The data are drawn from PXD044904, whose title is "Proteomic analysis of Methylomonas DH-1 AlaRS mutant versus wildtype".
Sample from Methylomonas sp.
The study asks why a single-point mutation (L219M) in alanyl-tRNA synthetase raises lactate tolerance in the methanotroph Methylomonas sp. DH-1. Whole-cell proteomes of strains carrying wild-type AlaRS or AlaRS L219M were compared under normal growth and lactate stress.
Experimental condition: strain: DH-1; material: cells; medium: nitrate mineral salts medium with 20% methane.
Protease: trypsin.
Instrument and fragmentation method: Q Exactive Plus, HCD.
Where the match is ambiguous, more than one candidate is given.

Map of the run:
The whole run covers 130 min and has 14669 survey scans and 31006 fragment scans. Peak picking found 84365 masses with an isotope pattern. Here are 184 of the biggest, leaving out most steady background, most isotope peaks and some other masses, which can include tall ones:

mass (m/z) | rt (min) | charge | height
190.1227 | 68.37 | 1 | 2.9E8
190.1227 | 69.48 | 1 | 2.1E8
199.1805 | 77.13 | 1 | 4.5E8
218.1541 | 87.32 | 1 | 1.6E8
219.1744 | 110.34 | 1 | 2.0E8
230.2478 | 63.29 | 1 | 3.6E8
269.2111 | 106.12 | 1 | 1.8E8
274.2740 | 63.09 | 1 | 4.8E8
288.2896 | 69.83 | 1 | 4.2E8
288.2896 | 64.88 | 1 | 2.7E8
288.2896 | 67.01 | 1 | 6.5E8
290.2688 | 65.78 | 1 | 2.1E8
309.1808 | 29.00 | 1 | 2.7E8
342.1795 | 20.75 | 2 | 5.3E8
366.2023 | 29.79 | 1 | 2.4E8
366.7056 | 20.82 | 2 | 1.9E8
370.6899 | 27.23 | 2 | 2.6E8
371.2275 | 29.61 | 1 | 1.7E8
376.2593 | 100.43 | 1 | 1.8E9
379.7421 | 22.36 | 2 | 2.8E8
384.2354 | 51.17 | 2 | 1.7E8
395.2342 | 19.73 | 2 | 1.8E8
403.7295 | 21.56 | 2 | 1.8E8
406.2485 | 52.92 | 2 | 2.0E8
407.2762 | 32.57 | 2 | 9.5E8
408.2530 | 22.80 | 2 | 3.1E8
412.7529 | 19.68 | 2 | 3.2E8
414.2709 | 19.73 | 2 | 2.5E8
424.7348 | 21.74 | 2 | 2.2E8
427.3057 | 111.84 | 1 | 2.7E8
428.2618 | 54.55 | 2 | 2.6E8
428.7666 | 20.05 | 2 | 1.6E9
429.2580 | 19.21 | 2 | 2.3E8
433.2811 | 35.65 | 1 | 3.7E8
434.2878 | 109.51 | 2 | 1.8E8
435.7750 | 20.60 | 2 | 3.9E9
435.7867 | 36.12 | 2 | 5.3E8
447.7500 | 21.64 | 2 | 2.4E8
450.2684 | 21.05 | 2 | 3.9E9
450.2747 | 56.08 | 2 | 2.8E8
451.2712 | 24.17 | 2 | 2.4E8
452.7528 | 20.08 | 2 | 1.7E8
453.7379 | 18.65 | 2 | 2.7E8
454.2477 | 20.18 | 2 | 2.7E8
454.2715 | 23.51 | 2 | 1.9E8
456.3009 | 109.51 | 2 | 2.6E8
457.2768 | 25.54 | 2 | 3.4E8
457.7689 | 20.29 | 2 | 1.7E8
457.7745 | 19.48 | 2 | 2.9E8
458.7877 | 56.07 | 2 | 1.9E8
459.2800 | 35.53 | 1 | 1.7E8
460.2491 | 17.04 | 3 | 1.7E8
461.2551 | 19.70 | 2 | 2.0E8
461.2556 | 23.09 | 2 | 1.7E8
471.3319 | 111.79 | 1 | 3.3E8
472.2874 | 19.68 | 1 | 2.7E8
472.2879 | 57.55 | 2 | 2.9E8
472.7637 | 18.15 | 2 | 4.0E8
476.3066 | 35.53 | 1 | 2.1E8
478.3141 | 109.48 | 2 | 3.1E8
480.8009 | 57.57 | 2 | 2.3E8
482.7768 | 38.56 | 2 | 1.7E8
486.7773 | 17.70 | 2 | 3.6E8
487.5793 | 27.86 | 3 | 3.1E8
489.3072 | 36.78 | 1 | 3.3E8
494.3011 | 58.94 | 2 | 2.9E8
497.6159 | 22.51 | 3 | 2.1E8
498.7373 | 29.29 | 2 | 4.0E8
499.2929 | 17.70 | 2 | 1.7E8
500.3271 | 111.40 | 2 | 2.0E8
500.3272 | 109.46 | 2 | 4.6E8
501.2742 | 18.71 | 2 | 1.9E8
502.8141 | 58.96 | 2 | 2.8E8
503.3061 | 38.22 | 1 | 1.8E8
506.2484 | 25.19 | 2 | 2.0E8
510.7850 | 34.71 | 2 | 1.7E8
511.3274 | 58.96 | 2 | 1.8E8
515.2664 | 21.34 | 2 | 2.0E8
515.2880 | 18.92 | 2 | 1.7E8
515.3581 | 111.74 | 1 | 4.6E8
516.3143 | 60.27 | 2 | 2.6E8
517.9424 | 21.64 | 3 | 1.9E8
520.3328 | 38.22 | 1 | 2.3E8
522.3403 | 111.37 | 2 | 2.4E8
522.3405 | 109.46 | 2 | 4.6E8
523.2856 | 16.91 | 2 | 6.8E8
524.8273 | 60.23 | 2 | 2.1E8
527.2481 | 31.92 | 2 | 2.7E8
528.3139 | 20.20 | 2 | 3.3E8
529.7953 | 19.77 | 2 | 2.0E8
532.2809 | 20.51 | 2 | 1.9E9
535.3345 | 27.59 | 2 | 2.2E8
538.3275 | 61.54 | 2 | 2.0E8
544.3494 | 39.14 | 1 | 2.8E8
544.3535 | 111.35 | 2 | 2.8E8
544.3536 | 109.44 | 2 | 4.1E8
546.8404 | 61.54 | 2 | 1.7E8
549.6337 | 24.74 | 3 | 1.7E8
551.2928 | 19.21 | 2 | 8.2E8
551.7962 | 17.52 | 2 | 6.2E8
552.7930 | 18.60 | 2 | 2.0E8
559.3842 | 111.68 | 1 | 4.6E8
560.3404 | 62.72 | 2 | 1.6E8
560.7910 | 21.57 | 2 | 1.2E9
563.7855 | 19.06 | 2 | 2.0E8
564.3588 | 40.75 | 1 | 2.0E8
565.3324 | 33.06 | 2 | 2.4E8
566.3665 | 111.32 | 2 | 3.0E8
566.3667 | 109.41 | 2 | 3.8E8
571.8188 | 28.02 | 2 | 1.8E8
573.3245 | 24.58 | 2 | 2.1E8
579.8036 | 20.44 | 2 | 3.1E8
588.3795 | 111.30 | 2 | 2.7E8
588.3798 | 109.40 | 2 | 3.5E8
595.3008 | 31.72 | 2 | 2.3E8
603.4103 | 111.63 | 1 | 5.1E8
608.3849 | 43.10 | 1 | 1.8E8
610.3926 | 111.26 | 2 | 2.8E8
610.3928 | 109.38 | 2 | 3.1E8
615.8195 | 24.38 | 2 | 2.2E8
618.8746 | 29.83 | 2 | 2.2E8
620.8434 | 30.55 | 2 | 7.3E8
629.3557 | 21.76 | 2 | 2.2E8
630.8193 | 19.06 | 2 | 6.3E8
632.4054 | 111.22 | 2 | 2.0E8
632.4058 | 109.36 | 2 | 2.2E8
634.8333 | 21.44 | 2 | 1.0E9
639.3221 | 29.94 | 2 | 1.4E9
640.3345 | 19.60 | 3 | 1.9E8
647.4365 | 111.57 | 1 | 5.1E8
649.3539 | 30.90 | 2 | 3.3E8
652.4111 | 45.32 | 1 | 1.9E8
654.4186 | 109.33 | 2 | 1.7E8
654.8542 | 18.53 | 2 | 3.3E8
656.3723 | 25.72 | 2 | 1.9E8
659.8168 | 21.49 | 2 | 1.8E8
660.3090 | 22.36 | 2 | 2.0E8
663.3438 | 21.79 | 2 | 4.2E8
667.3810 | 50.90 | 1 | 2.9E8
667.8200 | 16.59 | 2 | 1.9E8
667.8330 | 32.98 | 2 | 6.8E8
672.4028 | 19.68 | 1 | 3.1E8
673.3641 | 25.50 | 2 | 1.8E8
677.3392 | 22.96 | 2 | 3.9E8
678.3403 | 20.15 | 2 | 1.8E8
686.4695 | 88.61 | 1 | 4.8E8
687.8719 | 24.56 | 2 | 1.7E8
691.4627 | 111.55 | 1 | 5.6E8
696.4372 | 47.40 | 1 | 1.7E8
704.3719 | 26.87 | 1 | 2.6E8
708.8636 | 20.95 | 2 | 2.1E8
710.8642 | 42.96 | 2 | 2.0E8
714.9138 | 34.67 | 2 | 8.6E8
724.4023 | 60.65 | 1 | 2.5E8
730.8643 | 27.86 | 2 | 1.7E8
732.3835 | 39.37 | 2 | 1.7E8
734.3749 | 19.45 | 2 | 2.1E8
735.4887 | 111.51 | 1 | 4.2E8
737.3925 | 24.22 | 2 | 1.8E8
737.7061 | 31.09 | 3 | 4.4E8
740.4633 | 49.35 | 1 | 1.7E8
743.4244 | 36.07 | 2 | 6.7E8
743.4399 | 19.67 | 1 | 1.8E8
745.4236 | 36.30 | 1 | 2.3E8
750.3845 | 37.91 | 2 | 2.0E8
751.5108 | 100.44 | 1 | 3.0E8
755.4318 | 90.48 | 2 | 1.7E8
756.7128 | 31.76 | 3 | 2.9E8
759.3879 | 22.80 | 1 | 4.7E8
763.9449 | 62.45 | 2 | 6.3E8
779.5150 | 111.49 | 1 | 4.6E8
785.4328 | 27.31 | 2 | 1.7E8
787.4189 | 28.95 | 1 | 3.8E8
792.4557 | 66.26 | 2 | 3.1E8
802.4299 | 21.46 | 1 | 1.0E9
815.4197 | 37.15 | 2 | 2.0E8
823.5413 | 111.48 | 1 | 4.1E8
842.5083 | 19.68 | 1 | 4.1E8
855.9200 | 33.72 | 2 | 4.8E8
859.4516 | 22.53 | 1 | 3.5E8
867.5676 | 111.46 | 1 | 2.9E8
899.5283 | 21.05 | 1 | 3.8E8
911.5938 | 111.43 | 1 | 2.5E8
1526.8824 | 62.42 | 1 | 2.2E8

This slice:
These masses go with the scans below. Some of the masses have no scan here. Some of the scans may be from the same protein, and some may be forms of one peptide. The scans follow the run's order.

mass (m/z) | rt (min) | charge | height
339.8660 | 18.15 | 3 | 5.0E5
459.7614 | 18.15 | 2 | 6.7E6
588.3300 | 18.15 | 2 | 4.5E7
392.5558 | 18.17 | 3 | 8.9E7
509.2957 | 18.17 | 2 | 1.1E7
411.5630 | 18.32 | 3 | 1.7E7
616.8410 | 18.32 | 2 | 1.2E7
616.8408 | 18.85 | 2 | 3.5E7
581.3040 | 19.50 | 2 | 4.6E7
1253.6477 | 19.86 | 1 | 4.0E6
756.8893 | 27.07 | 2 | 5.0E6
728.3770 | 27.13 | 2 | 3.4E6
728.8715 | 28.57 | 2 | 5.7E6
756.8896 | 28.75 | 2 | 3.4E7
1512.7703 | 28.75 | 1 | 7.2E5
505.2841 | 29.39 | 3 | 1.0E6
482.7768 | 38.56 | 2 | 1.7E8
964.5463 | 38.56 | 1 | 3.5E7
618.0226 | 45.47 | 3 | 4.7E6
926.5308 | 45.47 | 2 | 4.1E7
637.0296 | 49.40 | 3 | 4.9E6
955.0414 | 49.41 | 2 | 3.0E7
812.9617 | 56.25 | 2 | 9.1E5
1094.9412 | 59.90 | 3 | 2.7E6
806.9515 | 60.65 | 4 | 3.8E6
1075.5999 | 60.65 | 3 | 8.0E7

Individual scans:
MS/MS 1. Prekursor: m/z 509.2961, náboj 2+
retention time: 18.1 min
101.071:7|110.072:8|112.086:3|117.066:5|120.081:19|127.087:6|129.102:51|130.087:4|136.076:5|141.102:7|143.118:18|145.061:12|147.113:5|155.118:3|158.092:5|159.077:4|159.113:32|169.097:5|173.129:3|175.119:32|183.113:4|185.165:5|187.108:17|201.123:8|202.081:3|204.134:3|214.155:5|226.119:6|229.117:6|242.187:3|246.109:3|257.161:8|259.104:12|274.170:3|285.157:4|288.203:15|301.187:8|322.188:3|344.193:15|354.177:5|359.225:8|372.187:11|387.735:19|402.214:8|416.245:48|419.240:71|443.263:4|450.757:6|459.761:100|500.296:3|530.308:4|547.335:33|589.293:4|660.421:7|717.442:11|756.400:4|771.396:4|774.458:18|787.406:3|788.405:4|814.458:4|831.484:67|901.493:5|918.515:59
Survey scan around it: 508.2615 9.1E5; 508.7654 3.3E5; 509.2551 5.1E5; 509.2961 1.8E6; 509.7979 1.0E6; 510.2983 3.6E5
Proposed sequence: VSGGGLKPFR
Posterior probability: 99%
Annotated peaks:
m/z 112.086: immonium R-NH3
m/z 117.066: internal SG-CO
m/z 120.081: immonium F
m/z 145.061: internal SG
m/z 158.092: y1-NH3
m/z 159.113: a2
m/z 169.097: b2-H2O
m/z 175.119: y1
m/z 187.108: b2
m/z 202.081: internal SGG
m/z 226.119: b3-H2O
m/z 242.187: internal LK
m/z 259.104: internal SGGG
m/z 285.157: internal GGGL
m/z 322.188: y2
m/z 359.225: y6++
m/z 387.735: y7++
m/z 402.214: y3-NH3
m/z 416.245: y8++
m/z 419.240: y3
m/z 450.757: y9-H2O++
m/z 459.761: y9++
m/z 500.296: prec-H2O++
m/z 530.308: y4-NH3
m/z 547.335: y4
m/z 660.421: y5
m/z 717.442: y6
m/z 774.458: y7
m/z 814.458: y8-NH3
m/z 831.484: y8
m/z 901.493: y9-NH3
m/z 918.515: y9

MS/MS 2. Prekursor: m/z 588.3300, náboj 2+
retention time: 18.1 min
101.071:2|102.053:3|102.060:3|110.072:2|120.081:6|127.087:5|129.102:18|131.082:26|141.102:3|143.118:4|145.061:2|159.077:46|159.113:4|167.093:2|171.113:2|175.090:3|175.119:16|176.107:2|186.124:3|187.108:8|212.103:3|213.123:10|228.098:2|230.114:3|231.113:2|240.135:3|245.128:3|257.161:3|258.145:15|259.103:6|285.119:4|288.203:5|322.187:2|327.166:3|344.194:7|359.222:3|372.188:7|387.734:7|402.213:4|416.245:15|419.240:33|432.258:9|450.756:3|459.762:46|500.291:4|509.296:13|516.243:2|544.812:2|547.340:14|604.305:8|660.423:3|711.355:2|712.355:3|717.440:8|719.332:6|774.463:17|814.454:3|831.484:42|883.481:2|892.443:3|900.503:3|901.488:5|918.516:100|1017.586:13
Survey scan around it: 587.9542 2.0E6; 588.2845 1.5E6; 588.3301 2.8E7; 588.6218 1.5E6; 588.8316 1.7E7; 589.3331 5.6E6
Relative to scan 1, this peptide measures about 158.07 Da heavier. The two peak together, so the shorter may have broken off the longer in the ion source. The peaks in common include scan 1's y6, y6++, y7, y7++, y8, y8++, y9 and y9++.
Proposed sequence: SAVSGGGLKPFR
Posterior probability: 99%
Annotated peaks:
m/z 120.081: immonium F
m/z 131.082: a2
m/z 143.118: internal AV-CO
m/z 145.061: internal SG
m/z 159.077: b2
m/z 159.113: internal VS-CO
m/z 171.113: internal AV
m/z 175.119: y1
m/z 187.108: internal VS
m/z 240.135: b3-H2O
m/z 245.128: internal PF
m/z 258.145: b3
m/z 259.103: internal SGGG
m/z 322.187: y2
m/z 327.166: b4-H2O
m/z 359.222: y6++
m/z 387.734: y7++
m/z 402.213: y3-NH3
m/z 416.245: y8++
m/z 419.240: y3
m/z 450.756: y9-H2O++
m/z 459.762: y9++
m/z 500.291: y10-H2O++
m/z 509.296: y10++
m/z 516.243: b7
m/z 544.812: y11++
m/z 547.340: y4
m/z 660.423: y5
m/z 717.440: y6
m/z 774.463: y7
m/z 814.454: y8-NH3
m/z 831.484: y8
m/z 900.503: y9-H2O
m/z 901.488: y9-NH3
m/z 918.516: y9
m/z 1017.586: y10

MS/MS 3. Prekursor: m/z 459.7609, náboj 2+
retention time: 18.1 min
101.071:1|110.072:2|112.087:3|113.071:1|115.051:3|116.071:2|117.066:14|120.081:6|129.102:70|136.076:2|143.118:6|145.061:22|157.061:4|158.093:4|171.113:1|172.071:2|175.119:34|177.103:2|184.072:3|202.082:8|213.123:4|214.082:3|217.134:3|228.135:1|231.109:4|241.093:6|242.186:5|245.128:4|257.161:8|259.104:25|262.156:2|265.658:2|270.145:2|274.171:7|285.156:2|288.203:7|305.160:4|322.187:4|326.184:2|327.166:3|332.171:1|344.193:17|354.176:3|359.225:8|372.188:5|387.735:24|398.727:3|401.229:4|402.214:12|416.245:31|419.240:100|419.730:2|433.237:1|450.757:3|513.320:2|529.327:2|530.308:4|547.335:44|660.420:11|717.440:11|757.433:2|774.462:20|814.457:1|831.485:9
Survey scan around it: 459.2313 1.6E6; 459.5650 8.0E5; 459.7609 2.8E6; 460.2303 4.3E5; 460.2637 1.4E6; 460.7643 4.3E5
Against scan 1, this peptide measures about 99.07 Da lighter. The two peak together, so the shorter may have broken off the longer in the ion source. The peaks in common include that scan's y4, y5, y6, y6++, y7, y7++, y8 and y8++.
Proposed sequence: SGGGLKPFR
Posterior probability: 99%
Annotated peaks:
m/z 112.087: immonium R-NH3
m/z 115.051: internal GG
m/z 117.066: a2
m/z 120.081: immonium F
m/z 143.118: internal GL-CO
m/z 145.061: b2
m/z 158.093: y1-NH3
m/z 171.113: internal GL
m/z 172.071: internal GGG
m/z 175.119: y1
m/z 184.072: b3-H2O
m/z 202.082: b3
m/z 217.134: internal PF-CO
m/z 228.135: internal GGL
m/z 231.109: a4
m/z 241.093: b4-H2O
m/z 242.186: internal LK
m/z 245.128: internal PF
m/z 259.104: b4
m/z 265.658: y4-NH3++
m/z 274.171: y4++
m/z 285.156: internal GGGL
m/z 305.160: y2-NH3
m/z 322.187: y2
m/z 344.193: a5
m/z 354.176: b5-H2O
m/z 359.225: y6++
m/z 372.188: b5
m/z 387.735: y7++
m/z 401.229: y3-H2O
m/z 402.214: y3-NH3
m/z 416.245: y8++
m/z 419.240: y3
m/z 450.757: prec-H2O++
m/z 529.327: y4-H2O
m/z 530.308: y4-NH3
m/z 547.335: y4
m/z 660.420: y5
m/z 717.440: y6
m/z 757.433: y7-NH3
m/z 774.462: y7
m/z 814.457: y8-NH3
m/z 831.485: y8

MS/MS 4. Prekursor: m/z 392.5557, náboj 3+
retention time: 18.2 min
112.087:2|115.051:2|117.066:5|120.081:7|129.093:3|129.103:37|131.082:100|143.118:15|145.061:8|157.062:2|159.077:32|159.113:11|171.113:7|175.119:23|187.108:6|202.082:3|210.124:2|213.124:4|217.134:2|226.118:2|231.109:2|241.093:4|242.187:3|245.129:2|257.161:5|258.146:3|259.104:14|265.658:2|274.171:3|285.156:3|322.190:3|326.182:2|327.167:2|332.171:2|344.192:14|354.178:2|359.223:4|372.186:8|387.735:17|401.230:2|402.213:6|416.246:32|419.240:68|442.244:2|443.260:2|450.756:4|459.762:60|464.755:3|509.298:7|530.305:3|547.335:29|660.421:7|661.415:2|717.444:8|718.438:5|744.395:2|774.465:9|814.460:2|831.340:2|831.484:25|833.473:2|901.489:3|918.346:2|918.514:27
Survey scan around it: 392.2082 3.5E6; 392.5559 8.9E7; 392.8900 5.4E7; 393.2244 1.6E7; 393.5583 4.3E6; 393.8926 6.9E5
The same neutral mass as scan 2, in a different charge state and at about the same time. The peaks in common include that scan's y6++, y7, y7++, y8, y8++, y9, y9++ and y10++.
Proposed sequence: SAVSGGGLKPFR
Posterior probability: 99%
Annotated peaks:
m/z 112.087: immonium R-NH3
m/z 115.051: internal GG
m/z 117.066: internal SG-CO
m/z 120.081: immonium F
m/z 131.082: a2
m/z 143.118: internal AV-CO
m/z 145.061: internal SG
m/z 159.077: b2
m/z 159.113: internal VS-CO
m/z 171.113: internal AV
m/z 175.119: y1
m/z 187.108: internal VS
m/z 202.082: internal SGG
m/z 210.124: y3++
m/z 217.134: internal PF-CO
m/z 242.187: internal LK
m/z 245.129: internal PF
m/z 258.146: b3
m/z 259.104: internal SGGG
m/z 265.658: y4-NH3++
m/z 274.171: y4++
m/z 285.156: internal GGGL
m/z 322.190: y2
m/z 327.167: b4-H2O
m/z 359.223: y6++
m/z 387.735: y7++
m/z 401.230: y3-H2O
m/z 402.213: y3-NH3
m/z 416.246: y8++
m/z 419.240: y3
m/z 450.756: y9-H2O++
m/z 459.762: y9++
m/z 509.298: y10++
m/z 530.305: y4-NH3
m/z 547.335: y4
m/z 660.421: y5
m/z 717.444: y6
m/z 774.465: y7
m/z 814.460: y8-NH3
m/z 831.484: y8
m/z 901.489: y9-NH3
m/z 918.514: y9

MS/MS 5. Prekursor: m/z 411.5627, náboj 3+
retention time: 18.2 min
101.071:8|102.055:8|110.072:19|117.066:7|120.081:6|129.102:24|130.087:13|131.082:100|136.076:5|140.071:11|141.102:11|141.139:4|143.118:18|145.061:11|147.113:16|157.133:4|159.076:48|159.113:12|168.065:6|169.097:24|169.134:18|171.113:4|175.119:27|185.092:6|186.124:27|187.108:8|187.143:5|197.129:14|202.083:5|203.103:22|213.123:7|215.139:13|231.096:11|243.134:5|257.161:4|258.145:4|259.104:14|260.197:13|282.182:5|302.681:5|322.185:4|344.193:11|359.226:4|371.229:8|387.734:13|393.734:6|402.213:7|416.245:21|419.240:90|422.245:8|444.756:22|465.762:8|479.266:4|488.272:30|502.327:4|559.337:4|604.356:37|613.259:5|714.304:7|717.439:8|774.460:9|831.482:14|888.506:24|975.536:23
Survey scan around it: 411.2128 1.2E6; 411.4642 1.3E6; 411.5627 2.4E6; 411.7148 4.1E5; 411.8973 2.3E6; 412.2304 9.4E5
Against scan 2, this peptide measures about 57.02 Da heavier. The peaks in common include scan 2's b2, b3, y1, y2 and y3. Shifted by that mass, divided by the ion's charge: scan 2's y4 to 604.356, y5 to 717.439, y6 to 774.460, y6++ to 387.734, y7 to 831.482.
Proposed sequence: SAVSGGGLK(+57.02)PFR
Posterior probability: 90%
Annotated peaks:
m/z 117.066: internal SG-CO
m/z 120.081: immonium F
m/z 131.082: a2
m/z 143.118: internal AV-CO
m/z 145.061: internal SG
m/z 159.076: b2
m/z 159.113: internal VS-CO
m/z 169.097: internal VS-H2O
m/z 171.113: internal AV
m/z 175.119: y1
m/z 187.108: internal VS
m/z 202.083: internal SGG
m/z 258.145: b3
m/z 259.104: internal SGGG
m/z 302.681: y4++
m/z 322.185: y2
m/z 359.226: y5++
m/z 387.734: y6++
m/z 402.213: y3-NH3
m/z 416.245: y7++
m/z 419.240: y3
m/z 444.756: y8++
m/z 479.266: y9-H2O++
m/z 488.272: y9++
m/z 604.356: y4
m/z 717.439: y5
m/z 774.460: y6
m/z 831.482: y7
m/z 888.506: y8
m/z 975.536: y9

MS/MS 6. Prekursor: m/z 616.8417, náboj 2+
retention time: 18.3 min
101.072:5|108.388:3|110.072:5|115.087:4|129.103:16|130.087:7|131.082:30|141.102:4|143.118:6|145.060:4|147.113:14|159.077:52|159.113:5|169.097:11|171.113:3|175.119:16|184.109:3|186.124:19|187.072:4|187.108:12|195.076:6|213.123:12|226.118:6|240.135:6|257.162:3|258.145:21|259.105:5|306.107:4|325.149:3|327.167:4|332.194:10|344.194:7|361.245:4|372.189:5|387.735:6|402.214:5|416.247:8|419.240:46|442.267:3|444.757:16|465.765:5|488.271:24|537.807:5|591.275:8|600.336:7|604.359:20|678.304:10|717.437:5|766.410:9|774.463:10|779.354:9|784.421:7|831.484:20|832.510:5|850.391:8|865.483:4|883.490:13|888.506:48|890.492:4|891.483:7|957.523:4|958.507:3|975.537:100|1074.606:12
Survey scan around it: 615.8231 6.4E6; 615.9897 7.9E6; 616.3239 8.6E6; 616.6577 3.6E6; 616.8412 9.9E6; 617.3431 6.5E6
Same neutral mass as scan 5, in a different charge state and at about the same time. Recurring here: scan 5's y6, y6++, y7, y7++, y8, y8++, y9 and y9++.
Proposed sequence: SAVSGGGLK(+57.02)PFR
Posterior probability: 90%
Annotated peaks:
m/z 131.082: a2
m/z 143.118: internal AV-CO
m/z 145.060: internal SG
m/z 159.077: b2
m/z 159.113: internal VS-CO
m/z 169.097: internal VS-H2O
m/z 171.113: internal AV
m/z 175.119: y1
m/z 187.108: internal VS
m/z 240.135: b3-H2O
m/z 258.145: b3
m/z 259.105: internal SGGG
m/z 327.167: b4-H2O
m/z 387.735: y6++
m/z 402.214: y3-NH3
m/z 416.247: y7++
m/z 419.240: y3
m/z 444.757: y8++
m/z 488.271: y9++
m/z 537.807: y10++
m/z 604.359: y4
m/z 717.437: y5
m/z 774.463: y6
m/z 831.484: y7
m/z 888.506: y8
m/z 957.523: y9-H2O
m/z 958.507: y9-NH3
m/z 975.537: y9
m/z 1074.606: y10

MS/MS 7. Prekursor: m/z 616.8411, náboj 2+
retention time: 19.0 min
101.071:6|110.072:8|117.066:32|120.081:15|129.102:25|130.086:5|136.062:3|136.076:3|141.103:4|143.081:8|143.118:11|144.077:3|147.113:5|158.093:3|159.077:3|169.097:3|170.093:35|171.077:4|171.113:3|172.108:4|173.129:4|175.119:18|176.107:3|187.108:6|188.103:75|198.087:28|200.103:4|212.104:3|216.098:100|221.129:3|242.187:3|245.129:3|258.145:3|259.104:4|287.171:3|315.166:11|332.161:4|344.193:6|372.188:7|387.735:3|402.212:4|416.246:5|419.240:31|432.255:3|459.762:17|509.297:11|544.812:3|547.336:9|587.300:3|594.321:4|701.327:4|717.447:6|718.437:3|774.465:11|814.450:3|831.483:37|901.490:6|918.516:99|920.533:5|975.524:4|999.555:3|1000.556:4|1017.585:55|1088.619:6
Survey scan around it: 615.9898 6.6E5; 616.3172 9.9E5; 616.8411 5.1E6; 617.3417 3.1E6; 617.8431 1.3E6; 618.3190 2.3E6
Relative to scan 2, this peptide measures about 57.02 Da heavier. Shared peaks include scan 2's y7++, y8, y8++, y9, y9++, y10, y10++ and y11++. Shifted by that mass: scan 2's b2 to 216.098, b3 to 315.166.
Proposed sequence: (+57.02)-SAVSGGGLKPFR
Posterior probability: 75%
Annotated peaks:
m/z 117.066: a1
m/z 120.081: immonium F
m/z 143.118: internal AV-CO
m/z 158.093: y1-NH3
m/z 169.097: internal VS-H2O
m/z 171.113: internal AV
m/z 175.119: y1
m/z 187.108: internal VS
m/z 188.103: a2
m/z 198.087: b2-H2O
m/z 216.098: b2
m/z 242.187: internal LK
m/z 245.129: internal PF
m/z 258.145: internal AVS
m/z 259.104: internal SGGG
m/z 287.171: a3
m/z 315.166: b3
m/z 387.735: y7++
m/z 402.212: y3-NH3
m/z 416.246: y8++
m/z 419.240: y3
m/z 459.762: y9++
m/z 509.297: y10++
m/z 544.812: y11++
m/z 547.336: y4
m/z 717.447: y6
m/z 774.465: y7
m/z 814.450: b9
m/z 831.483: y8
m/z 901.490: y9-NH3
m/z 918.516: y9
m/z 1000.556: y10-NH3
m/z 1017.585: y10
m/z 1088.619: y11

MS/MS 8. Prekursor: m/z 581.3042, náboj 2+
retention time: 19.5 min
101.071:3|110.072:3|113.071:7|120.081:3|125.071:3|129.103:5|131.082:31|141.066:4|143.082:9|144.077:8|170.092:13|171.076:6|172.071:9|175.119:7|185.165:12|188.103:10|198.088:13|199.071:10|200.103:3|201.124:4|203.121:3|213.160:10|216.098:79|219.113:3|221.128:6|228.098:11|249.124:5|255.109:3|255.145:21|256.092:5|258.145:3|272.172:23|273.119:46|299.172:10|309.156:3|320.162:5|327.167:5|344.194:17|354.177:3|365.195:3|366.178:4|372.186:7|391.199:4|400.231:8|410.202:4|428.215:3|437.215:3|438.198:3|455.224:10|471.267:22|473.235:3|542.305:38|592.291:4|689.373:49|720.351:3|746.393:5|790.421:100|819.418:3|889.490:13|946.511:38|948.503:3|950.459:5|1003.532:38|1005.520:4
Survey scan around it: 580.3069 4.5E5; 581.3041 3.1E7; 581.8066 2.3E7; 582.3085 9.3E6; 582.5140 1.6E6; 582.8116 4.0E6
Proposed sequence: (+57.02)-TGGVTFAAQPR
Posterior probability: 80%
Annotated peaks:
m/z 101.071: immonium Q
m/z 120.081: immonium F
m/z 131.082: a1
m/z 143.082: internal AA
m/z 175.119: y1
m/z 188.103: a2
m/z 198.088: b2-H2O
m/z 200.103: internal AQ
m/z 201.124: internal VT
m/z 216.098: b2
m/z 219.113: internal FA
m/z 221.128: internal TF-CO
m/z 249.124: internal TF
m/z 255.109: b3-H2O
m/z 255.145: y2-NH3
m/z 258.145: internal GVT
m/z 272.172: y2
m/z 273.119: b3
m/z 320.162: internal TFA
m/z 344.194: a4
m/z 354.177: b4-H2O
m/z 372.186: b4
m/z 391.199: internal TFAA
m/z 400.231: y3
m/z 455.224: b5-H2O
m/z 471.267: y4
m/z 473.235: b5
m/z 542.305: y5
m/z 689.373: y6
m/z 790.421: y7
m/z 889.490: y8
m/z 946.511: y9
m/z 1003.532: y10

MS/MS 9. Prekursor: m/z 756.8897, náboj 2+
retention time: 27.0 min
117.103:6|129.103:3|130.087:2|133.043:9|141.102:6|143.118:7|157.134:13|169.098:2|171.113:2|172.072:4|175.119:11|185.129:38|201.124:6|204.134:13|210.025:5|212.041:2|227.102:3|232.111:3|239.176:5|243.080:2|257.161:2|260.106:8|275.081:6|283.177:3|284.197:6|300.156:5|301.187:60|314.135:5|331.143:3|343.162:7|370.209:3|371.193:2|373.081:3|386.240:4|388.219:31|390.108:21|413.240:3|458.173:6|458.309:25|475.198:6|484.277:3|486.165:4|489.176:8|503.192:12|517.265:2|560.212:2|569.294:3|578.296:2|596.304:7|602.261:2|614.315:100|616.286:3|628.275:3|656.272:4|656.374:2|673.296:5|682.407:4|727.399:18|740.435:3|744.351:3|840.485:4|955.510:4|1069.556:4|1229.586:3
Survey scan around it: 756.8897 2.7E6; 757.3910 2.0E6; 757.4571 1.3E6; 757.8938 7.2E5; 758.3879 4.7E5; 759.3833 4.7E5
Proposed sequence: no confident match

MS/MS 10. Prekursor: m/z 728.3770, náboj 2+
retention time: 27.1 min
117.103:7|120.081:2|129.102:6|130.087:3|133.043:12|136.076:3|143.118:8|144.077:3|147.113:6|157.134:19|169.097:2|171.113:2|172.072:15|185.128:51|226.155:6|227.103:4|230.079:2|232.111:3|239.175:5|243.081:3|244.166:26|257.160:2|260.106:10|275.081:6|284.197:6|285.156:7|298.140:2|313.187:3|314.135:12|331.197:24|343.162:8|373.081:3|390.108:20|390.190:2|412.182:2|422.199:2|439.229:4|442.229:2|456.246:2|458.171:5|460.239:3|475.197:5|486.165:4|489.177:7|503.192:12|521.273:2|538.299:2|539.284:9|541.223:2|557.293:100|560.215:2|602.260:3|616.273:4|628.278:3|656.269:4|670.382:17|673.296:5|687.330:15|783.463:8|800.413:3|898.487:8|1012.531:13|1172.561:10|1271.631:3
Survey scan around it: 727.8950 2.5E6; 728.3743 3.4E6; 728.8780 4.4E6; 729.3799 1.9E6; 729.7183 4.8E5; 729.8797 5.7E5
Proposed sequence: IAVC(+57.02)NDIIPESPK
Posterior probability: 99%
Annotated peaks:
m/z 129.102: y1-H2O
m/z 130.087: y1-NH3
m/z 133.043: immonium C(cam)
m/z 143.118: internal AV-CO
m/z 147.113: y1
m/z 157.134: a2
m/z 171.113: internal AV
m/z 185.128: b2
m/z 226.155: y2-H2O
m/z 227.103: internal PE
m/z 230.079: internal ND
m/z 232.111: internal VC(+57.02)-CO
m/z 244.166: y2
m/z 260.106: internal VC(+57.02)
m/z 275.081: internal C(+57.02)N
m/z 284.197: b3
m/z 313.187: y3-H2O
m/z 314.135: internal PES
m/z 331.197: y3
m/z 343.162: internal NDI
m/z 390.108: internal C(+57.02)ND
m/z 442.229: y4-H2O
m/z 456.246: internal NDII
m/z 460.239: y4
m/z 489.177: internal VC(+57.02)ND
m/z 503.192: internal C(+57.02)NDI
m/z 539.284: y5-H2O
m/z 557.293: y5
m/z 656.269: b6-NH3
m/z 670.382: y6
m/z 673.296: b6
m/z 783.463: y7
m/z 898.487: y8
m/z 1012.531: y9
m/z 1172.561: y10
m/z 1271.631: y11

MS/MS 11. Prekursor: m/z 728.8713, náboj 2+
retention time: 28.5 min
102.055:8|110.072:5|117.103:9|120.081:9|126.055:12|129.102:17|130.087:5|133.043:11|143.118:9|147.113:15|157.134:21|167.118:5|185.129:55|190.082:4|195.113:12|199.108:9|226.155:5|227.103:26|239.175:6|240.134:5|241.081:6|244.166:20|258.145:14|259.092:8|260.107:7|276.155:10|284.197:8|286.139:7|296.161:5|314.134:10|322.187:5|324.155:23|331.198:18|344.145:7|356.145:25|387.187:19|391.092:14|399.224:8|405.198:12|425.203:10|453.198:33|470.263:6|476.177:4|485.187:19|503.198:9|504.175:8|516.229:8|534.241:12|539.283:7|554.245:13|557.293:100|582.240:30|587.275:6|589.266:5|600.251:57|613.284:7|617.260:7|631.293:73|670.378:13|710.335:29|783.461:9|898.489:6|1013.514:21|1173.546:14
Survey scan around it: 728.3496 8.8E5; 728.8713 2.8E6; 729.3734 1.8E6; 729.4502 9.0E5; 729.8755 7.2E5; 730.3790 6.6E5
Compared with scan 10, this peptide measures about 0.99 Da heavier. Shared peaks include that scan's b3, y1, y2, y3, y5, y6, y7 and y8. Moved by the same mass: that scan's y9 to 1013.514, y10 to 1173.546.
Proposed sequence: IAVC(+57.02)N(+0.98)DIIPESPK
Posterior probability: 99%
Annotated peaks:
m/z 102.055: immonium E
m/z 129.102: y1-H2O
m/z 130.087: y1-NH3
m/z 133.043: immonium C(cam)
m/z 147.113: y1
m/z 157.134: a2
m/z 167.118: b2-H2O
m/z 185.129: b2
m/z 226.155: y2-H2O
m/z 244.166: y2
m/z 284.197: b3
m/z 314.134: internal PES
m/z 331.198: y3
m/z 344.145: internal N(+0.98)DI
m/z 391.092: internal C(+57.02)N(+0.98)D
m/z 504.175: internal C(+57.02)N(+0.98)DI
m/z 539.283: y5-H2O
m/z 557.293: y5
m/z 587.275: y10++
m/z 670.378: y6
m/z 783.461: y7
m/z 898.489: y8
m/z 1013.514: y9
m/z 1173.546: y10

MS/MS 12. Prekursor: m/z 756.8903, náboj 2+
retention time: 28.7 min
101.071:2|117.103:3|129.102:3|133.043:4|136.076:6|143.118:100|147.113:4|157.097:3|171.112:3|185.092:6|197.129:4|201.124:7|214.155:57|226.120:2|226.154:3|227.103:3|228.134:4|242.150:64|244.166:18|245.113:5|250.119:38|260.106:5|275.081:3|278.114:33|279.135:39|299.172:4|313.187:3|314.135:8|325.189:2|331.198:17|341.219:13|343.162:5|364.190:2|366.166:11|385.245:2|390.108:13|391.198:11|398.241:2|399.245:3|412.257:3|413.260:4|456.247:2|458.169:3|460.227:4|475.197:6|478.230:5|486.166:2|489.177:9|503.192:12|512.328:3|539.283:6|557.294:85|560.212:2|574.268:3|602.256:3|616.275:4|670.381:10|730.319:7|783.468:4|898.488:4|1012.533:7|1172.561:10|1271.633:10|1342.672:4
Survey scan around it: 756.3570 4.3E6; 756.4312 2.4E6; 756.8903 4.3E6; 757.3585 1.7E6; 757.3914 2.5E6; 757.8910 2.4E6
Against scan 10, the neutral mass is about 57.03 Da heavier. Shared peaks include that scan's y3, y5, y6, y7, y8, y9, y10 and y11. Moved by the same mass: scan 10's b2 to 242.150, b3 to 341.219, b6 to 730.319.
Proposed sequence: (+57.02)-IAVC(+57.02)NDIIPESPK
Posterior probability: 90%
Annotated peaks:
m/z 129.102: y1-H2O
m/z 133.043: immonium C(cam)
m/z 143.118: a1
m/z 147.113: y1
m/z 157.097: internal SP-CO
m/z 171.112: b1
m/z 185.092: internal SP
m/z 214.155: a2
m/z 226.154: y2-H2O
m/z 227.103: internal PE
m/z 242.150: b2
m/z 244.166: y2
m/z 260.106: internal VC(+57.02)
m/z 275.081: internal C(+57.02)N
m/z 313.187: y3-H2O
m/z 314.135: internal PES
m/z 331.198: y3
m/z 341.219: b3
m/z 343.162: internal NDI
m/z 390.108: internal C(+57.02)ND
m/z 456.247: internal NDII
m/z 489.177: internal VC(+57.02)ND
m/z 503.192: internal C(+57.02)NDI
m/z 539.283: y5-H2O
m/z 557.294: y5
m/z 670.381: y6
m/z 730.319: b6
m/z 783.468: y7
m/z 898.488: y8
m/z 1012.533: y9
m/z 1172.561: y10
m/z 1271.633: y11
m/z 1342.672: y12

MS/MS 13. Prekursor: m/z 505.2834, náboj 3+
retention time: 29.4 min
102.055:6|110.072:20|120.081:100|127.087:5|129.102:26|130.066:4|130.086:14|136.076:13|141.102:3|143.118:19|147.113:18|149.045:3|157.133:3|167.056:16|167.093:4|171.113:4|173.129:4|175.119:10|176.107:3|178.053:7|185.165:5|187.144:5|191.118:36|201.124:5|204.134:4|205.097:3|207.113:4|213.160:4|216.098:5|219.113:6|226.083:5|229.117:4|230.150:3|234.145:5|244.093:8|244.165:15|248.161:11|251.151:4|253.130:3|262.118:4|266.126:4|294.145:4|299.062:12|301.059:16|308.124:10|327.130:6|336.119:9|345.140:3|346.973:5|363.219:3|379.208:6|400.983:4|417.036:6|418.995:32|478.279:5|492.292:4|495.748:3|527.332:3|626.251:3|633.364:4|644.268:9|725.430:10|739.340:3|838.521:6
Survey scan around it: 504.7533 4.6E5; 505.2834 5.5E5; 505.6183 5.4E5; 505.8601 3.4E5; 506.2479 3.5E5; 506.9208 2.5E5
Proposed sequence: AFNETLIHQLVTK
Posterior probability: 75%
Annotated peaks:
m/z 102.055: immonium E
m/z 110.072: immonium H
m/z 120.081: immonium F
m/z 129.102: y1-H2O
m/z 130.086: y1-NH3
m/z 147.113: y1
m/z 191.118: a2
m/z 219.113: b2
m/z 230.150: y2-H2O
m/z 248.161: y2
m/z 327.130: internal NET-H2O
m/z 345.140: internal NET
m/z 363.219: y6++
m/z 379.208: internal IHQ
m/z 478.279: internal HQLV
m/z 492.292: internal LIHQ
m/z 725.430: y6
m/z 838.521: y7

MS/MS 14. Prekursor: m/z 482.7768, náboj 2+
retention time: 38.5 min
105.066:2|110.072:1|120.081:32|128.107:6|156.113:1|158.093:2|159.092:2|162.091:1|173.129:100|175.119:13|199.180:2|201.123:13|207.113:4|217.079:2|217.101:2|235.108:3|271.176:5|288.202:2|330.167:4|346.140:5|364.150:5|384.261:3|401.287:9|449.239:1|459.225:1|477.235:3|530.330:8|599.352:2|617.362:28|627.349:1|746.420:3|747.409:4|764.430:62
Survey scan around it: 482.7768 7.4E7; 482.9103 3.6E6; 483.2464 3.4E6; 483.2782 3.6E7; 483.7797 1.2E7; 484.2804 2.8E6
Proposed sequence: SIFSELLR
Posterior probability: 99%
Annotated peaks:
m/z 120.081: immonium F
m/z 158.093: y1-NH3
m/z 173.129: a2
m/z 175.119: y1
m/z 201.123: b2
m/z 207.113: internal FS-CO
m/z 235.108: internal FS
m/z 271.176: y2-NH3
m/z 288.202: y2
m/z 330.167: internal SEL
m/z 346.140: internal FSE-H2O
m/z 364.150: internal FSE
m/z 384.261: y3-NH3
m/z 401.287: y3
m/z 477.235: internal IFSE
m/z 530.330: y4
m/z 599.352: y5-H2O
m/z 617.362: y5
m/z 746.420: y6-H2O
m/z 747.409: y6-NH3
m/z 764.430: y6

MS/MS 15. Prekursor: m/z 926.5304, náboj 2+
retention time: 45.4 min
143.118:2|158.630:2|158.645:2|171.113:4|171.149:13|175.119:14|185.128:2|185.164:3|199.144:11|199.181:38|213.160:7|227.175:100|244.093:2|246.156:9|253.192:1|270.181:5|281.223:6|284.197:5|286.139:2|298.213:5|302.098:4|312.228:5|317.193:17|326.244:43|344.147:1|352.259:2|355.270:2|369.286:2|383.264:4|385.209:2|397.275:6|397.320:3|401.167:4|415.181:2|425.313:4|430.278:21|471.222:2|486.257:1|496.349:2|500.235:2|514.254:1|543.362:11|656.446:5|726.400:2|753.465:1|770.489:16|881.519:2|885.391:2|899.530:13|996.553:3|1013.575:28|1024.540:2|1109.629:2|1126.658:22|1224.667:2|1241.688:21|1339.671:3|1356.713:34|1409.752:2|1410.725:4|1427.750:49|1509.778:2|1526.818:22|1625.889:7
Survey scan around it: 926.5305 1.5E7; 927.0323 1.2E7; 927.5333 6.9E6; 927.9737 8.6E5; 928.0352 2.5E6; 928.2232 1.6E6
Proposed sequence: LLVVADDLNENLILAAR
Posterior probability: 99%
Annotated peaks:
m/z 143.118: internal VA-CO
m/z 171.113: internal VA
m/z 171.149: internal VV-CO
m/z 175.119: y1
m/z 185.128: internal LA
m/z 185.164: internal LV-CO
m/z 199.144: internal VV
m/z 199.181: a2
m/z 213.160: internal LV
m/z 227.175: b2
m/z 244.093: internal NE
m/z 246.156: y2
m/z 270.181: internal VVA
m/z 286.139: internal VAD
m/z 298.213: internal ILA
m/z 302.098: internal ADD
m/z 312.228: internal LVV
m/z 317.193: y3
m/z 326.244: b3
m/z 344.147: internal DDL
m/z 383.264: internal LVVA
m/z 385.209: internal VVAD
m/z 397.320: a4
m/z 401.167: internal VADD
m/z 415.181: internal ADDL
m/z 425.313: b4
m/z 430.278: y4
m/z 471.222: internal LNEN
m/z 496.349: b5
m/z 543.362: y5
m/z 656.446: y6
m/z 726.400: b7
m/z 753.465: y7-NH3
m/z 770.489: y7
m/z 881.519: y8-H2O
m/z 899.530: y8
m/z 996.553: y9-NH3
m/z 1013.575: y9
m/z 1109.629: y10-NH3
m/z 1126.658: y10
m/z 1224.667: y11-NH3
m/z 1241.688: y11
m/z 1356.713: y12
m/z 1409.752: y13-H2O
m/z 1410.725: y13-NH3
m/z 1427.750: y13
m/z 1526.818: y14
m/z 1625.889: y15

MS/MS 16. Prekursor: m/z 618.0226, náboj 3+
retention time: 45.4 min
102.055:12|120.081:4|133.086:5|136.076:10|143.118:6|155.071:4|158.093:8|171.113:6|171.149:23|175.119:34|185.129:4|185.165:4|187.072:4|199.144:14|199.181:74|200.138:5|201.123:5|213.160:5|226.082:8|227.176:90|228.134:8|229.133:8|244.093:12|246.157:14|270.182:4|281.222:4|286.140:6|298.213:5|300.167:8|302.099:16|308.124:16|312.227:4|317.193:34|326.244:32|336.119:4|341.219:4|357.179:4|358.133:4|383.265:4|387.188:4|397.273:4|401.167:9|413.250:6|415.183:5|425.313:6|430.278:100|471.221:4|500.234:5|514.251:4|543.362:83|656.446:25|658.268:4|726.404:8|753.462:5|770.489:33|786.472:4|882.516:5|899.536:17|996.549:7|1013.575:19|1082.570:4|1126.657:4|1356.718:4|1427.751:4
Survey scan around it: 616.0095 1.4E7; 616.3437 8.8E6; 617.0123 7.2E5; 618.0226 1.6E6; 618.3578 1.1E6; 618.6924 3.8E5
Same neutral mass as scan 15, at another charge and at about the same time. Recurring here: scan 15's y5, y6, y7, y8, y9, y10, y12 and y13.
Proposed sequence: LLVVADDLNENLILAAR
Posterior probability: 99%
Annotated peaks:
m/z 102.055: immonium E
m/z 143.118: internal VA-CO
m/z 158.093: y1-NH3
m/z 171.113: internal VA
m/z 171.149: internal VV-CO
m/z 175.119: y1
m/z 185.129: internal LA
m/z 185.165: internal LV-CO
m/z 187.072: internal AD
m/z 199.144: internal VV
m/z 199.181: a2
m/z 200.138: internal LN-CO
m/z 213.160: internal LV
m/z 226.082: internal NE-H2O
m/z 227.176: b2
m/z 228.134: internal LN
m/z 244.093: internal NE
m/z 246.157: y2
m/z 270.182: internal VVA
m/z 286.140: internal VAD
m/z 298.213: internal ILA
m/z 300.167: y3-NH3
m/z 302.099: internal ADD
m/z 312.227: internal LVV
m/z 317.193: y3
m/z 326.244: b3
m/z 341.219: internal NLI
m/z 357.179: internal LNE
m/z 358.133: internal NEN
m/z 383.265: internal LVVA
m/z 401.167: internal VADD
m/z 413.250: y4-NH3
m/z 415.183: internal ADDL
m/z 425.313: b4
m/z 430.278: y4
m/z 471.221: internal LNEN
m/z 543.362: y5
m/z 656.446: y6
m/z 726.404: b7
m/z 753.462: y7-NH3
m/z 770.489: y7
m/z 899.536: y8
m/z 996.549: y9-NH3
m/z 1013.575: y9
m/z 1082.570: b10
m/z 1126.657: y10
m/z 1356.718: y12
m/z 1427.751: y13

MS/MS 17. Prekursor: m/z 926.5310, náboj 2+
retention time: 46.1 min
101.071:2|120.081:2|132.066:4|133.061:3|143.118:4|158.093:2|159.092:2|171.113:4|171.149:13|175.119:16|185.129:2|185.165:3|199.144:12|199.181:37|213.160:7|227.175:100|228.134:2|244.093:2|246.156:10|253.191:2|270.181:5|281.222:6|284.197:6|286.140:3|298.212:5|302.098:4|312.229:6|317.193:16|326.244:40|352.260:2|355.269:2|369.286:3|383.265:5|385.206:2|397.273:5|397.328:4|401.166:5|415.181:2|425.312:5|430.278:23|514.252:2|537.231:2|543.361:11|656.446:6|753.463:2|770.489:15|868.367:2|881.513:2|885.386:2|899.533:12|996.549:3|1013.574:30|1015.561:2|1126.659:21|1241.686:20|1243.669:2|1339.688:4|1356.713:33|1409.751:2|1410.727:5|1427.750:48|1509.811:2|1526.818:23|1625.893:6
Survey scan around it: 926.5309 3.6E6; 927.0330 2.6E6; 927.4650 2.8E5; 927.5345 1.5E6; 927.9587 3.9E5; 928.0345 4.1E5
Same precursor as scan 15. Recurring here: scan 15's y8, y9, y10, y11, y12, y13, y14 and y15.
Proposed sequence: LLVVADDLNENLILAAR
Posterior probability: 99%
Annotated peaks:
m/z 143.118: internal VA-CO
m/z 158.093: y1-NH3
m/z 171.113: internal VA
m/z 171.149: internal VV-CO
m/z 175.119: y1
m/z 185.129: internal LA
m/z 185.165: internal LV-CO
m/z 199.144: internal VV
m/z 199.181: a2
m/z 213.160: internal LV
m/z 227.175: b2
m/z 228.134: internal LN
m/z 244.093: internal NE
m/z 246.156: y2
m/z 270.181: internal VVA
m/z 286.140: internal VAD
m/z 298.212: internal ILA
m/z 302.098: internal ADD
m/z 312.229: internal LVV
m/z 317.193: y3
m/z 326.244: b3
m/z 383.265: internal LVVA
m/z 385.206: internal VVAD
m/z 401.166: internal VADD
m/z 415.181: internal ADDL
m/z 425.312: b4
m/z 430.278: y4
m/z 543.361: y5
m/z 656.446: y6
m/z 753.463: y7-NH3
m/z 770.489: y7
m/z 881.513: y8-H2O
m/z 899.533: y8
m/z 996.549: y9-NH3
m/z 1013.574: y9
m/z 1126.659: y10
m/z 1241.686: y11
m/z 1339.688: y12-NH3
m/z 1356.713: y12
m/z 1409.751: y13-H2O
m/z 1410.727: y13-NH3
m/z 1427.750: y13
m/z 1526.818: y14
m/z 1625.893: y15

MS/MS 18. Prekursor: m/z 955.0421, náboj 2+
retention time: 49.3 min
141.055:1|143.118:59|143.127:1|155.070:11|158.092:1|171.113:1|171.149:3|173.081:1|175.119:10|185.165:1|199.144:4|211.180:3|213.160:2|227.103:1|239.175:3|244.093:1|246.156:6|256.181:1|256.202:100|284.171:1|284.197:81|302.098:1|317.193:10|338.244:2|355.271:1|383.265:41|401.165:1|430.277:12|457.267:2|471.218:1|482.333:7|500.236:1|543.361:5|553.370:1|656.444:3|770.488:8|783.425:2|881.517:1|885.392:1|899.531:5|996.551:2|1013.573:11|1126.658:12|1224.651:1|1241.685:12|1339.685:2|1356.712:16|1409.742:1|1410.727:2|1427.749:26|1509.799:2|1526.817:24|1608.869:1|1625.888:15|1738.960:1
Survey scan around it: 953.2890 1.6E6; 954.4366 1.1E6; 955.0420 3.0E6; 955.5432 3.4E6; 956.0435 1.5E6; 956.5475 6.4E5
Compared with scan 17, this peptide measures about 57.02 Da heavier. Recurring here: scan 17's y8, y9, y10, y11, y12, y13, y14 and y15. Moved by the same mass: that scan's b2 to 284.197, b3 to 383.265, b4 to 482.333.
Proposed sequence: (+57.02)-LLVVADDLNENLILAAR
Posterior probability: 85%
Annotated peaks:
m/z 143.118: a1
m/z 158.092: y1-NH3
m/z 171.113: b1
m/z 171.149: internal VV-CO
m/z 175.119: y1
m/z 185.165: internal LV-CO
m/z 199.144: internal VV
m/z 213.160: internal LV
m/z 244.093: internal NE
m/z 246.156: y2
m/z 256.202: a2
m/z 284.197: b2
m/z 302.098: internal ADD
m/z 317.193: y3
m/z 355.271: a3
m/z 383.265: b3
m/z 401.165: internal VADD
m/z 430.277: y4
m/z 471.218: internal LNEN
m/z 482.333: b4
m/z 543.361: y5
m/z 553.370: b5
m/z 656.444: y6
m/z 770.488: y7
m/z 783.425: b7
m/z 881.517: y8-H2O
m/z 899.531: y8
m/z 996.551: y9-NH3
m/z 1013.573: y9
m/z 1126.658: y10
m/z 1224.651: y11-NH3
m/z 1241.685: y11
m/z 1339.685: y12-NH3
m/z 1356.712: y12
m/z 1409.742: y13-H2O
m/z 1410.727: y13-NH3
m/z 1427.749: y13
m/z 1509.799: y14-NH3
m/z 1526.817: y14
m/z 1608.869: y15-NH3
m/z 1625.888: y15
m/z 1738.960: y16

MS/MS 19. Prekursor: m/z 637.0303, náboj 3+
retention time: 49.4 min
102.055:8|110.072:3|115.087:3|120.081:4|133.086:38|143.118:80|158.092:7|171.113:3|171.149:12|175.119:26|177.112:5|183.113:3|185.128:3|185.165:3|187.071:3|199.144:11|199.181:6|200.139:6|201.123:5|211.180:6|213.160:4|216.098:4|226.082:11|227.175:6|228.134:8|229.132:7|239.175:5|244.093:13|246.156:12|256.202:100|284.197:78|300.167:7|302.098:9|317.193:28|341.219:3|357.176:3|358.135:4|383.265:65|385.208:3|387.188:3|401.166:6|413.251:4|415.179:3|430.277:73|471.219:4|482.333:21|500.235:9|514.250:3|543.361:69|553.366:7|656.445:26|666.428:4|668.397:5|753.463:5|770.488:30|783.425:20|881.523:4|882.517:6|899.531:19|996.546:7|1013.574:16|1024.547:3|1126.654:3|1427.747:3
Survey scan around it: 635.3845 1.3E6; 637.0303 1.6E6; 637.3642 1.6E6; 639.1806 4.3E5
The same neutral mass as scan 18, in a different charge state and at about the same time. The peaks in common include that scan's y4, y5, y6, y7, y8, y9, y10 and y13.
Proposed sequence: (+57.02)-LLVVADDLNENLILAAR
Posterior probability: 90%
Annotated peaks:
m/z 102.055: immonium E
m/z 143.118: a1
m/z 158.092: y1-NH3
m/z 171.113: b1
m/z 171.149: internal VV-CO
m/z 175.119: y1
m/z 185.128: internal LA
m/z 185.165: internal LV-CO
m/z 187.071: internal AD
m/z 199.144: internal VV
m/z 199.181: internal LI-CO
m/z 200.139: internal LN-CO
m/z 213.160: internal LV
m/z 216.098: internal NE-CO
m/z 226.082: internal NE-H2O
m/z 227.175: internal LI
m/z 228.134: internal LN
m/z 229.132: y2-NH3
m/z 244.093: internal NE
m/z 246.156: y2
m/z 256.202: a2
m/z 284.197: b2
m/z 300.167: y3-NH3
m/z 302.098: internal ADD
m/z 317.193: y3
m/z 341.219: internal NLI
m/z 357.176: internal LNE
m/z 358.135: internal NEN
m/z 383.265: b3
m/z 385.208: internal VVAD
m/z 401.166: internal VADD
m/z 413.251: y4-NH3
m/z 415.179: internal ADDL
m/z 430.277: y4
m/z 471.219: internal LNEN
m/z 482.333: b4
m/z 543.361: y5
m/z 553.366: b5
m/z 656.445: y6
m/z 668.397: b6
m/z 753.463: y7-NH3
m/z 770.488: y7
m/z 783.425: b7
m/z 881.523: y8-H2O
m/z 899.531: y8
m/z 996.546: y9-NH3
m/z 1013.574: y9
m/z 1126.654: y10
m/z 1427.747: y13

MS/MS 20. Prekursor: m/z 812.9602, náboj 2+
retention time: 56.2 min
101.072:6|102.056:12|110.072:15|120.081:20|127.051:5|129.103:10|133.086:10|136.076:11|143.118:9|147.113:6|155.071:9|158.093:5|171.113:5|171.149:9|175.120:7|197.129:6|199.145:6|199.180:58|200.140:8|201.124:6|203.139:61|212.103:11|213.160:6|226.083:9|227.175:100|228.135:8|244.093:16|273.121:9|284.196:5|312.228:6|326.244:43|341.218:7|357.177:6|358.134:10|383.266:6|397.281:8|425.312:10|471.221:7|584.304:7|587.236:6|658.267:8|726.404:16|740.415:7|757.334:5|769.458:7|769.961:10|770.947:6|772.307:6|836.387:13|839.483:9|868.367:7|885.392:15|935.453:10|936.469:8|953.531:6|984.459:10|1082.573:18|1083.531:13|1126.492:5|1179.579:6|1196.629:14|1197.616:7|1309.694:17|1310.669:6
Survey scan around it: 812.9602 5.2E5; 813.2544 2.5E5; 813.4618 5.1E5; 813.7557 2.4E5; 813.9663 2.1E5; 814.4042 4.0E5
Against scan 16, the neutral mass is about 227.14 Da lighter. The peaks in common include that scan's b2, b3, b4, b7 and b10. Moved by the same mass: scan 16's y4 to 203.139 (y2 here).
Proposed sequence: LLVVADDLNENLILA
Posterior probability: 99%
Annotated peaks:
m/z 102.056: immonium E
m/z 143.118: internal VA-CO
m/z 171.113: internal VA
m/z 171.149: internal VV-CO
m/z 199.145: internal VV
m/z 199.180: a2
m/z 200.140: internal LN-CO
m/z 203.139: y2
m/z 213.160: internal LV
m/z 226.083: internal NE-H2O
m/z 227.175: b2
m/z 228.135: internal LN
m/z 244.093: internal NE
m/z 312.228: internal LVV
m/z 326.244: b3
m/z 341.218: internal NLI
m/z 357.177: internal LNE
m/z 358.134: internal NEN
m/z 383.266: internal LVVA
m/z 425.312: b4
m/z 471.221: internal LNEN
m/z 726.404: b7
m/z 839.483: b8
m/z 953.531: b9
m/z 1082.573: b10
m/z 1309.694: b12

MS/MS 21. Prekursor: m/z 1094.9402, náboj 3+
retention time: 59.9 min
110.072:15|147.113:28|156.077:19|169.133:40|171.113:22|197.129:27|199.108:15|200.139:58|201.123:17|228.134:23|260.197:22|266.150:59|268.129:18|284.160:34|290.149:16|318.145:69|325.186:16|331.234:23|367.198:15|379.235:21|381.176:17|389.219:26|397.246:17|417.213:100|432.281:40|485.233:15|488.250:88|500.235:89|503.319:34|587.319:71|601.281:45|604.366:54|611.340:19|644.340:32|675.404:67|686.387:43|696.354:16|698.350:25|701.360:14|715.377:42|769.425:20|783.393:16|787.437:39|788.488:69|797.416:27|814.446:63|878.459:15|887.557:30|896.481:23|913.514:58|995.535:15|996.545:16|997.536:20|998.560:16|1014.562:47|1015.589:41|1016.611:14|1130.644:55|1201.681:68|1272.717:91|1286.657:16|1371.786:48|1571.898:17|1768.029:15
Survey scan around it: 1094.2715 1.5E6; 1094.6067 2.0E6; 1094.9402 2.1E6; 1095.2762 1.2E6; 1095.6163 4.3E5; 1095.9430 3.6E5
Proposed sequence: unknown

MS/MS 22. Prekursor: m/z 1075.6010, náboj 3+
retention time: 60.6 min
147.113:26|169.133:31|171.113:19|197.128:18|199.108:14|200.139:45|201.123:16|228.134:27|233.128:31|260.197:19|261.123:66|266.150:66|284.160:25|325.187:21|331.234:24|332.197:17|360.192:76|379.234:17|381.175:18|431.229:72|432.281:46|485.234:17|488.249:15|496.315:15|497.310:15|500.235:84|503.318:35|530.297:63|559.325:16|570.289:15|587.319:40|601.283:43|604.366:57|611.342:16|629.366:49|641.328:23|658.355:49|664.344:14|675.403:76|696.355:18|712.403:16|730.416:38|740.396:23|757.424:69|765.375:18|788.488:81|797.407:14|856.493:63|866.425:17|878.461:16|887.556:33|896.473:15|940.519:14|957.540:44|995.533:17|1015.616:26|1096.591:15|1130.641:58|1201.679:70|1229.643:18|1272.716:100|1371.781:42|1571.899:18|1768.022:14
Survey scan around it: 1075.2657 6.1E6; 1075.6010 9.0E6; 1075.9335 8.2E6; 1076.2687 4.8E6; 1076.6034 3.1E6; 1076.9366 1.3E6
Proposed sequence: NLPYVAVVTPTSVDPVSLVAADQVIATATALK at M+1
Posterior probability: 99%
Annotated peaks:
m/z 147.113: y1
m/z 169.133: internal PV-CO
m/z 171.113: internal VA
m/z 197.128: internal PV
m/z 199.108: internal TP
m/z 200.139: a2
m/z 201.123: internal VT
m/z 228.134: b2
m/z 233.128: internal PY-CO
m/z 260.197: y2
m/z 261.123: internal PY
m/z 266.150: internal PVS-H2O
m/z 284.160: internal PVS
m/z 325.187: b3
m/z 331.234: y3
m/z 360.192: internal PYV
m/z 431.229: internal PYVA
m/z 432.281: y4
m/z 488.249: b4
m/z 496.315: internal PVSLV
m/z 500.235: internal PTSVD
m/z 503.318: y5
m/z 530.297: internal PYVAV
m/z 559.325: a5
m/z 570.289: b5-NH3
m/z 587.319: b5
m/z 604.366: y6
m/z 629.366: internal PYVAVV
m/z 641.328: b6-NH3
m/z 658.355: b6
m/z 675.403: y7
m/z 740.396: b7-NH3
m/z 757.424: b7
m/z 788.488: y8
m/z 856.493: b8
m/z 887.556: y9
m/z 940.519: b9-NH3
m/z 957.540: b9
m/z 1015.616: y10
m/z 1130.641: y11
m/z 1201.679: y12
m/z 1272.716: y13
m/z 1371.781: y14
m/z 1571.899: y16
m/z 1768.022: y18

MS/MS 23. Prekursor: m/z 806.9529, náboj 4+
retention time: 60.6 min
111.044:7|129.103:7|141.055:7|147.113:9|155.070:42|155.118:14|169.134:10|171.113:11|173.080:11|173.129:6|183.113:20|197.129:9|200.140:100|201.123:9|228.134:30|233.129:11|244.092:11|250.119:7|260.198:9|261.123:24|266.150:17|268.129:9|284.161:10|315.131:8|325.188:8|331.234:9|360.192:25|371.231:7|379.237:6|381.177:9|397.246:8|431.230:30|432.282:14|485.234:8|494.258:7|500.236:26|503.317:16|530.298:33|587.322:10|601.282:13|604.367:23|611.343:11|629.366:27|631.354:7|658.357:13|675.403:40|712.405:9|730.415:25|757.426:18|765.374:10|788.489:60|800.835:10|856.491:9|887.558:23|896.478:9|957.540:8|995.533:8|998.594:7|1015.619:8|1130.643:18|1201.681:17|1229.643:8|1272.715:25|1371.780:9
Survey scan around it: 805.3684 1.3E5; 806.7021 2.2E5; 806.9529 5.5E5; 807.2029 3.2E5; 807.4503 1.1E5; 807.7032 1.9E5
Proposed sequence: NLPYVAVVTPTSVDPVSLVAADQVIATATALK at M+1
Posterior probability: 99%
Annotated peaks:
m/z 129.103: y1-H2O
m/z 147.113: y1
m/z 169.134: internal PV-CO
m/z 171.113: internal VA
m/z 173.129: internal VT-CO
m/z 183.113: internal VT-H2O
m/z 197.129: internal PV
m/z 200.140: a2
m/z 201.123: internal VT
m/z 228.134: b2
m/z 233.129: internal PY-CO
m/z 244.092: internal DQ
m/z 260.198: y2
m/z 261.123: internal PY
m/z 266.150: internal PVS-H2O
m/z 284.161: internal PVS
m/z 315.131: internal ADQ
m/z 325.188: b3
m/z 331.234: y3
m/z 360.192: internal PYV
m/z 371.231: internal AVVT
m/z 397.246: internal VVTP
m/z 431.230: internal PYVA
m/z 432.282: y4
m/z 500.236: internal PTSVD
m/z 503.317: y5
m/z 530.298: internal PYVAV
m/z 587.322: b5
m/z 604.367: y6
m/z 629.366: internal PYVAVV
m/z 658.357: b6
m/z 675.403: y7
m/z 757.426: b7
m/z 788.489: y8
m/z 856.491: b8
m/z 887.558: y9
m/z 957.540: b9
m/z 998.594: y10-NH3
m/z 1015.619: y10
m/z 1130.643: y11
m/z 1201.681: y12
m/z 1272.715: y13
m/z 1371.780: y14

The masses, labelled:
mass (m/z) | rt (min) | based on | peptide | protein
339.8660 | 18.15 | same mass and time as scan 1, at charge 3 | VSGGGLKPFR | rplD
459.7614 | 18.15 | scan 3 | SGGGLKPFR | rplD
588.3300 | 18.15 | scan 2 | SAVSGGGLKPFR | rplD
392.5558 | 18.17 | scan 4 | SAVSGGGLKPFR | rplD
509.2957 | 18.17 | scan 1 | VSGGGLKPFR | rplD
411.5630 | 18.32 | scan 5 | SAVSGGGLK(+57.02)PFR | rplD
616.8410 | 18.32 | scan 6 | SAVSGGGLK(+57.02)PFR | rplD
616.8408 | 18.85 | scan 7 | (+57.02)-SAVSGGGLKPFR (uncertain) | rplD, if the peptide is right
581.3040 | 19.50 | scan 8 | (+57.02)-TGGVTFAAQPR (uncertain) | rplD, if the peptide is right
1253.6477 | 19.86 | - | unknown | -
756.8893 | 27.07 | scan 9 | unknown | -
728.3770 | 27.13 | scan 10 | IAVC(+57.02)NDIIPESPK | rplD
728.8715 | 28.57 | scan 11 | IAVC(+57.02)N(+0.98)DIIPESPK | rplD
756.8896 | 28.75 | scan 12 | (+57.02)-IAVC(+57.02)NDIIPESPK | rplD
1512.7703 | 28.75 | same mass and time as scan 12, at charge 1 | (+57.02)-IAVC(+57.02)NDIIPESPK | rplD
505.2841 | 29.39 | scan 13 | AFNETLIHQLVTK (uncertain) | rplD, if the peptide is right
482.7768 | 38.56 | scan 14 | SIFSELLR | rplD
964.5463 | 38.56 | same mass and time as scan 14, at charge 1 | SIFSELLR | rplD
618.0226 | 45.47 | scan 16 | LLVVADDLNENLILAAR | rplD
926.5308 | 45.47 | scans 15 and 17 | LLVVADDLNENLILAAR | rplD
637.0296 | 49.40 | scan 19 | (+57.02)-LLVVADDLNENLILAAR | rplD
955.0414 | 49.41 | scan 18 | (+57.02)-LLVVADDLNENLILAAR | rplD
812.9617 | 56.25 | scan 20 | LLVVADDLNENLILA | rplD
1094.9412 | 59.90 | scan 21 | unknown | -
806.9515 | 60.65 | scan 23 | NLPYVAVVTPTSVDPVSLVAADQVIATATALK at M+1 | rplD
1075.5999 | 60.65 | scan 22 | NLPYVAVVTPTSVDPVSLVAADQVIATATALK at M+1 | rplD

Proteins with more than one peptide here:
- Scans 1, 2, 3, 4, 5, 6, 10, 11, 12, 14, 15, 16, 17, 18, 19, 20, 22 and 23: 8 peptides of Large ribosomal subunit protein uL4 (rplD, A0A177N287, Methylomonas koyamae). These scans cover residues 55-66, 112-119, 123-135 and 151-199 of its 206 residues. Scans 7, 8 and 13 may belong here too.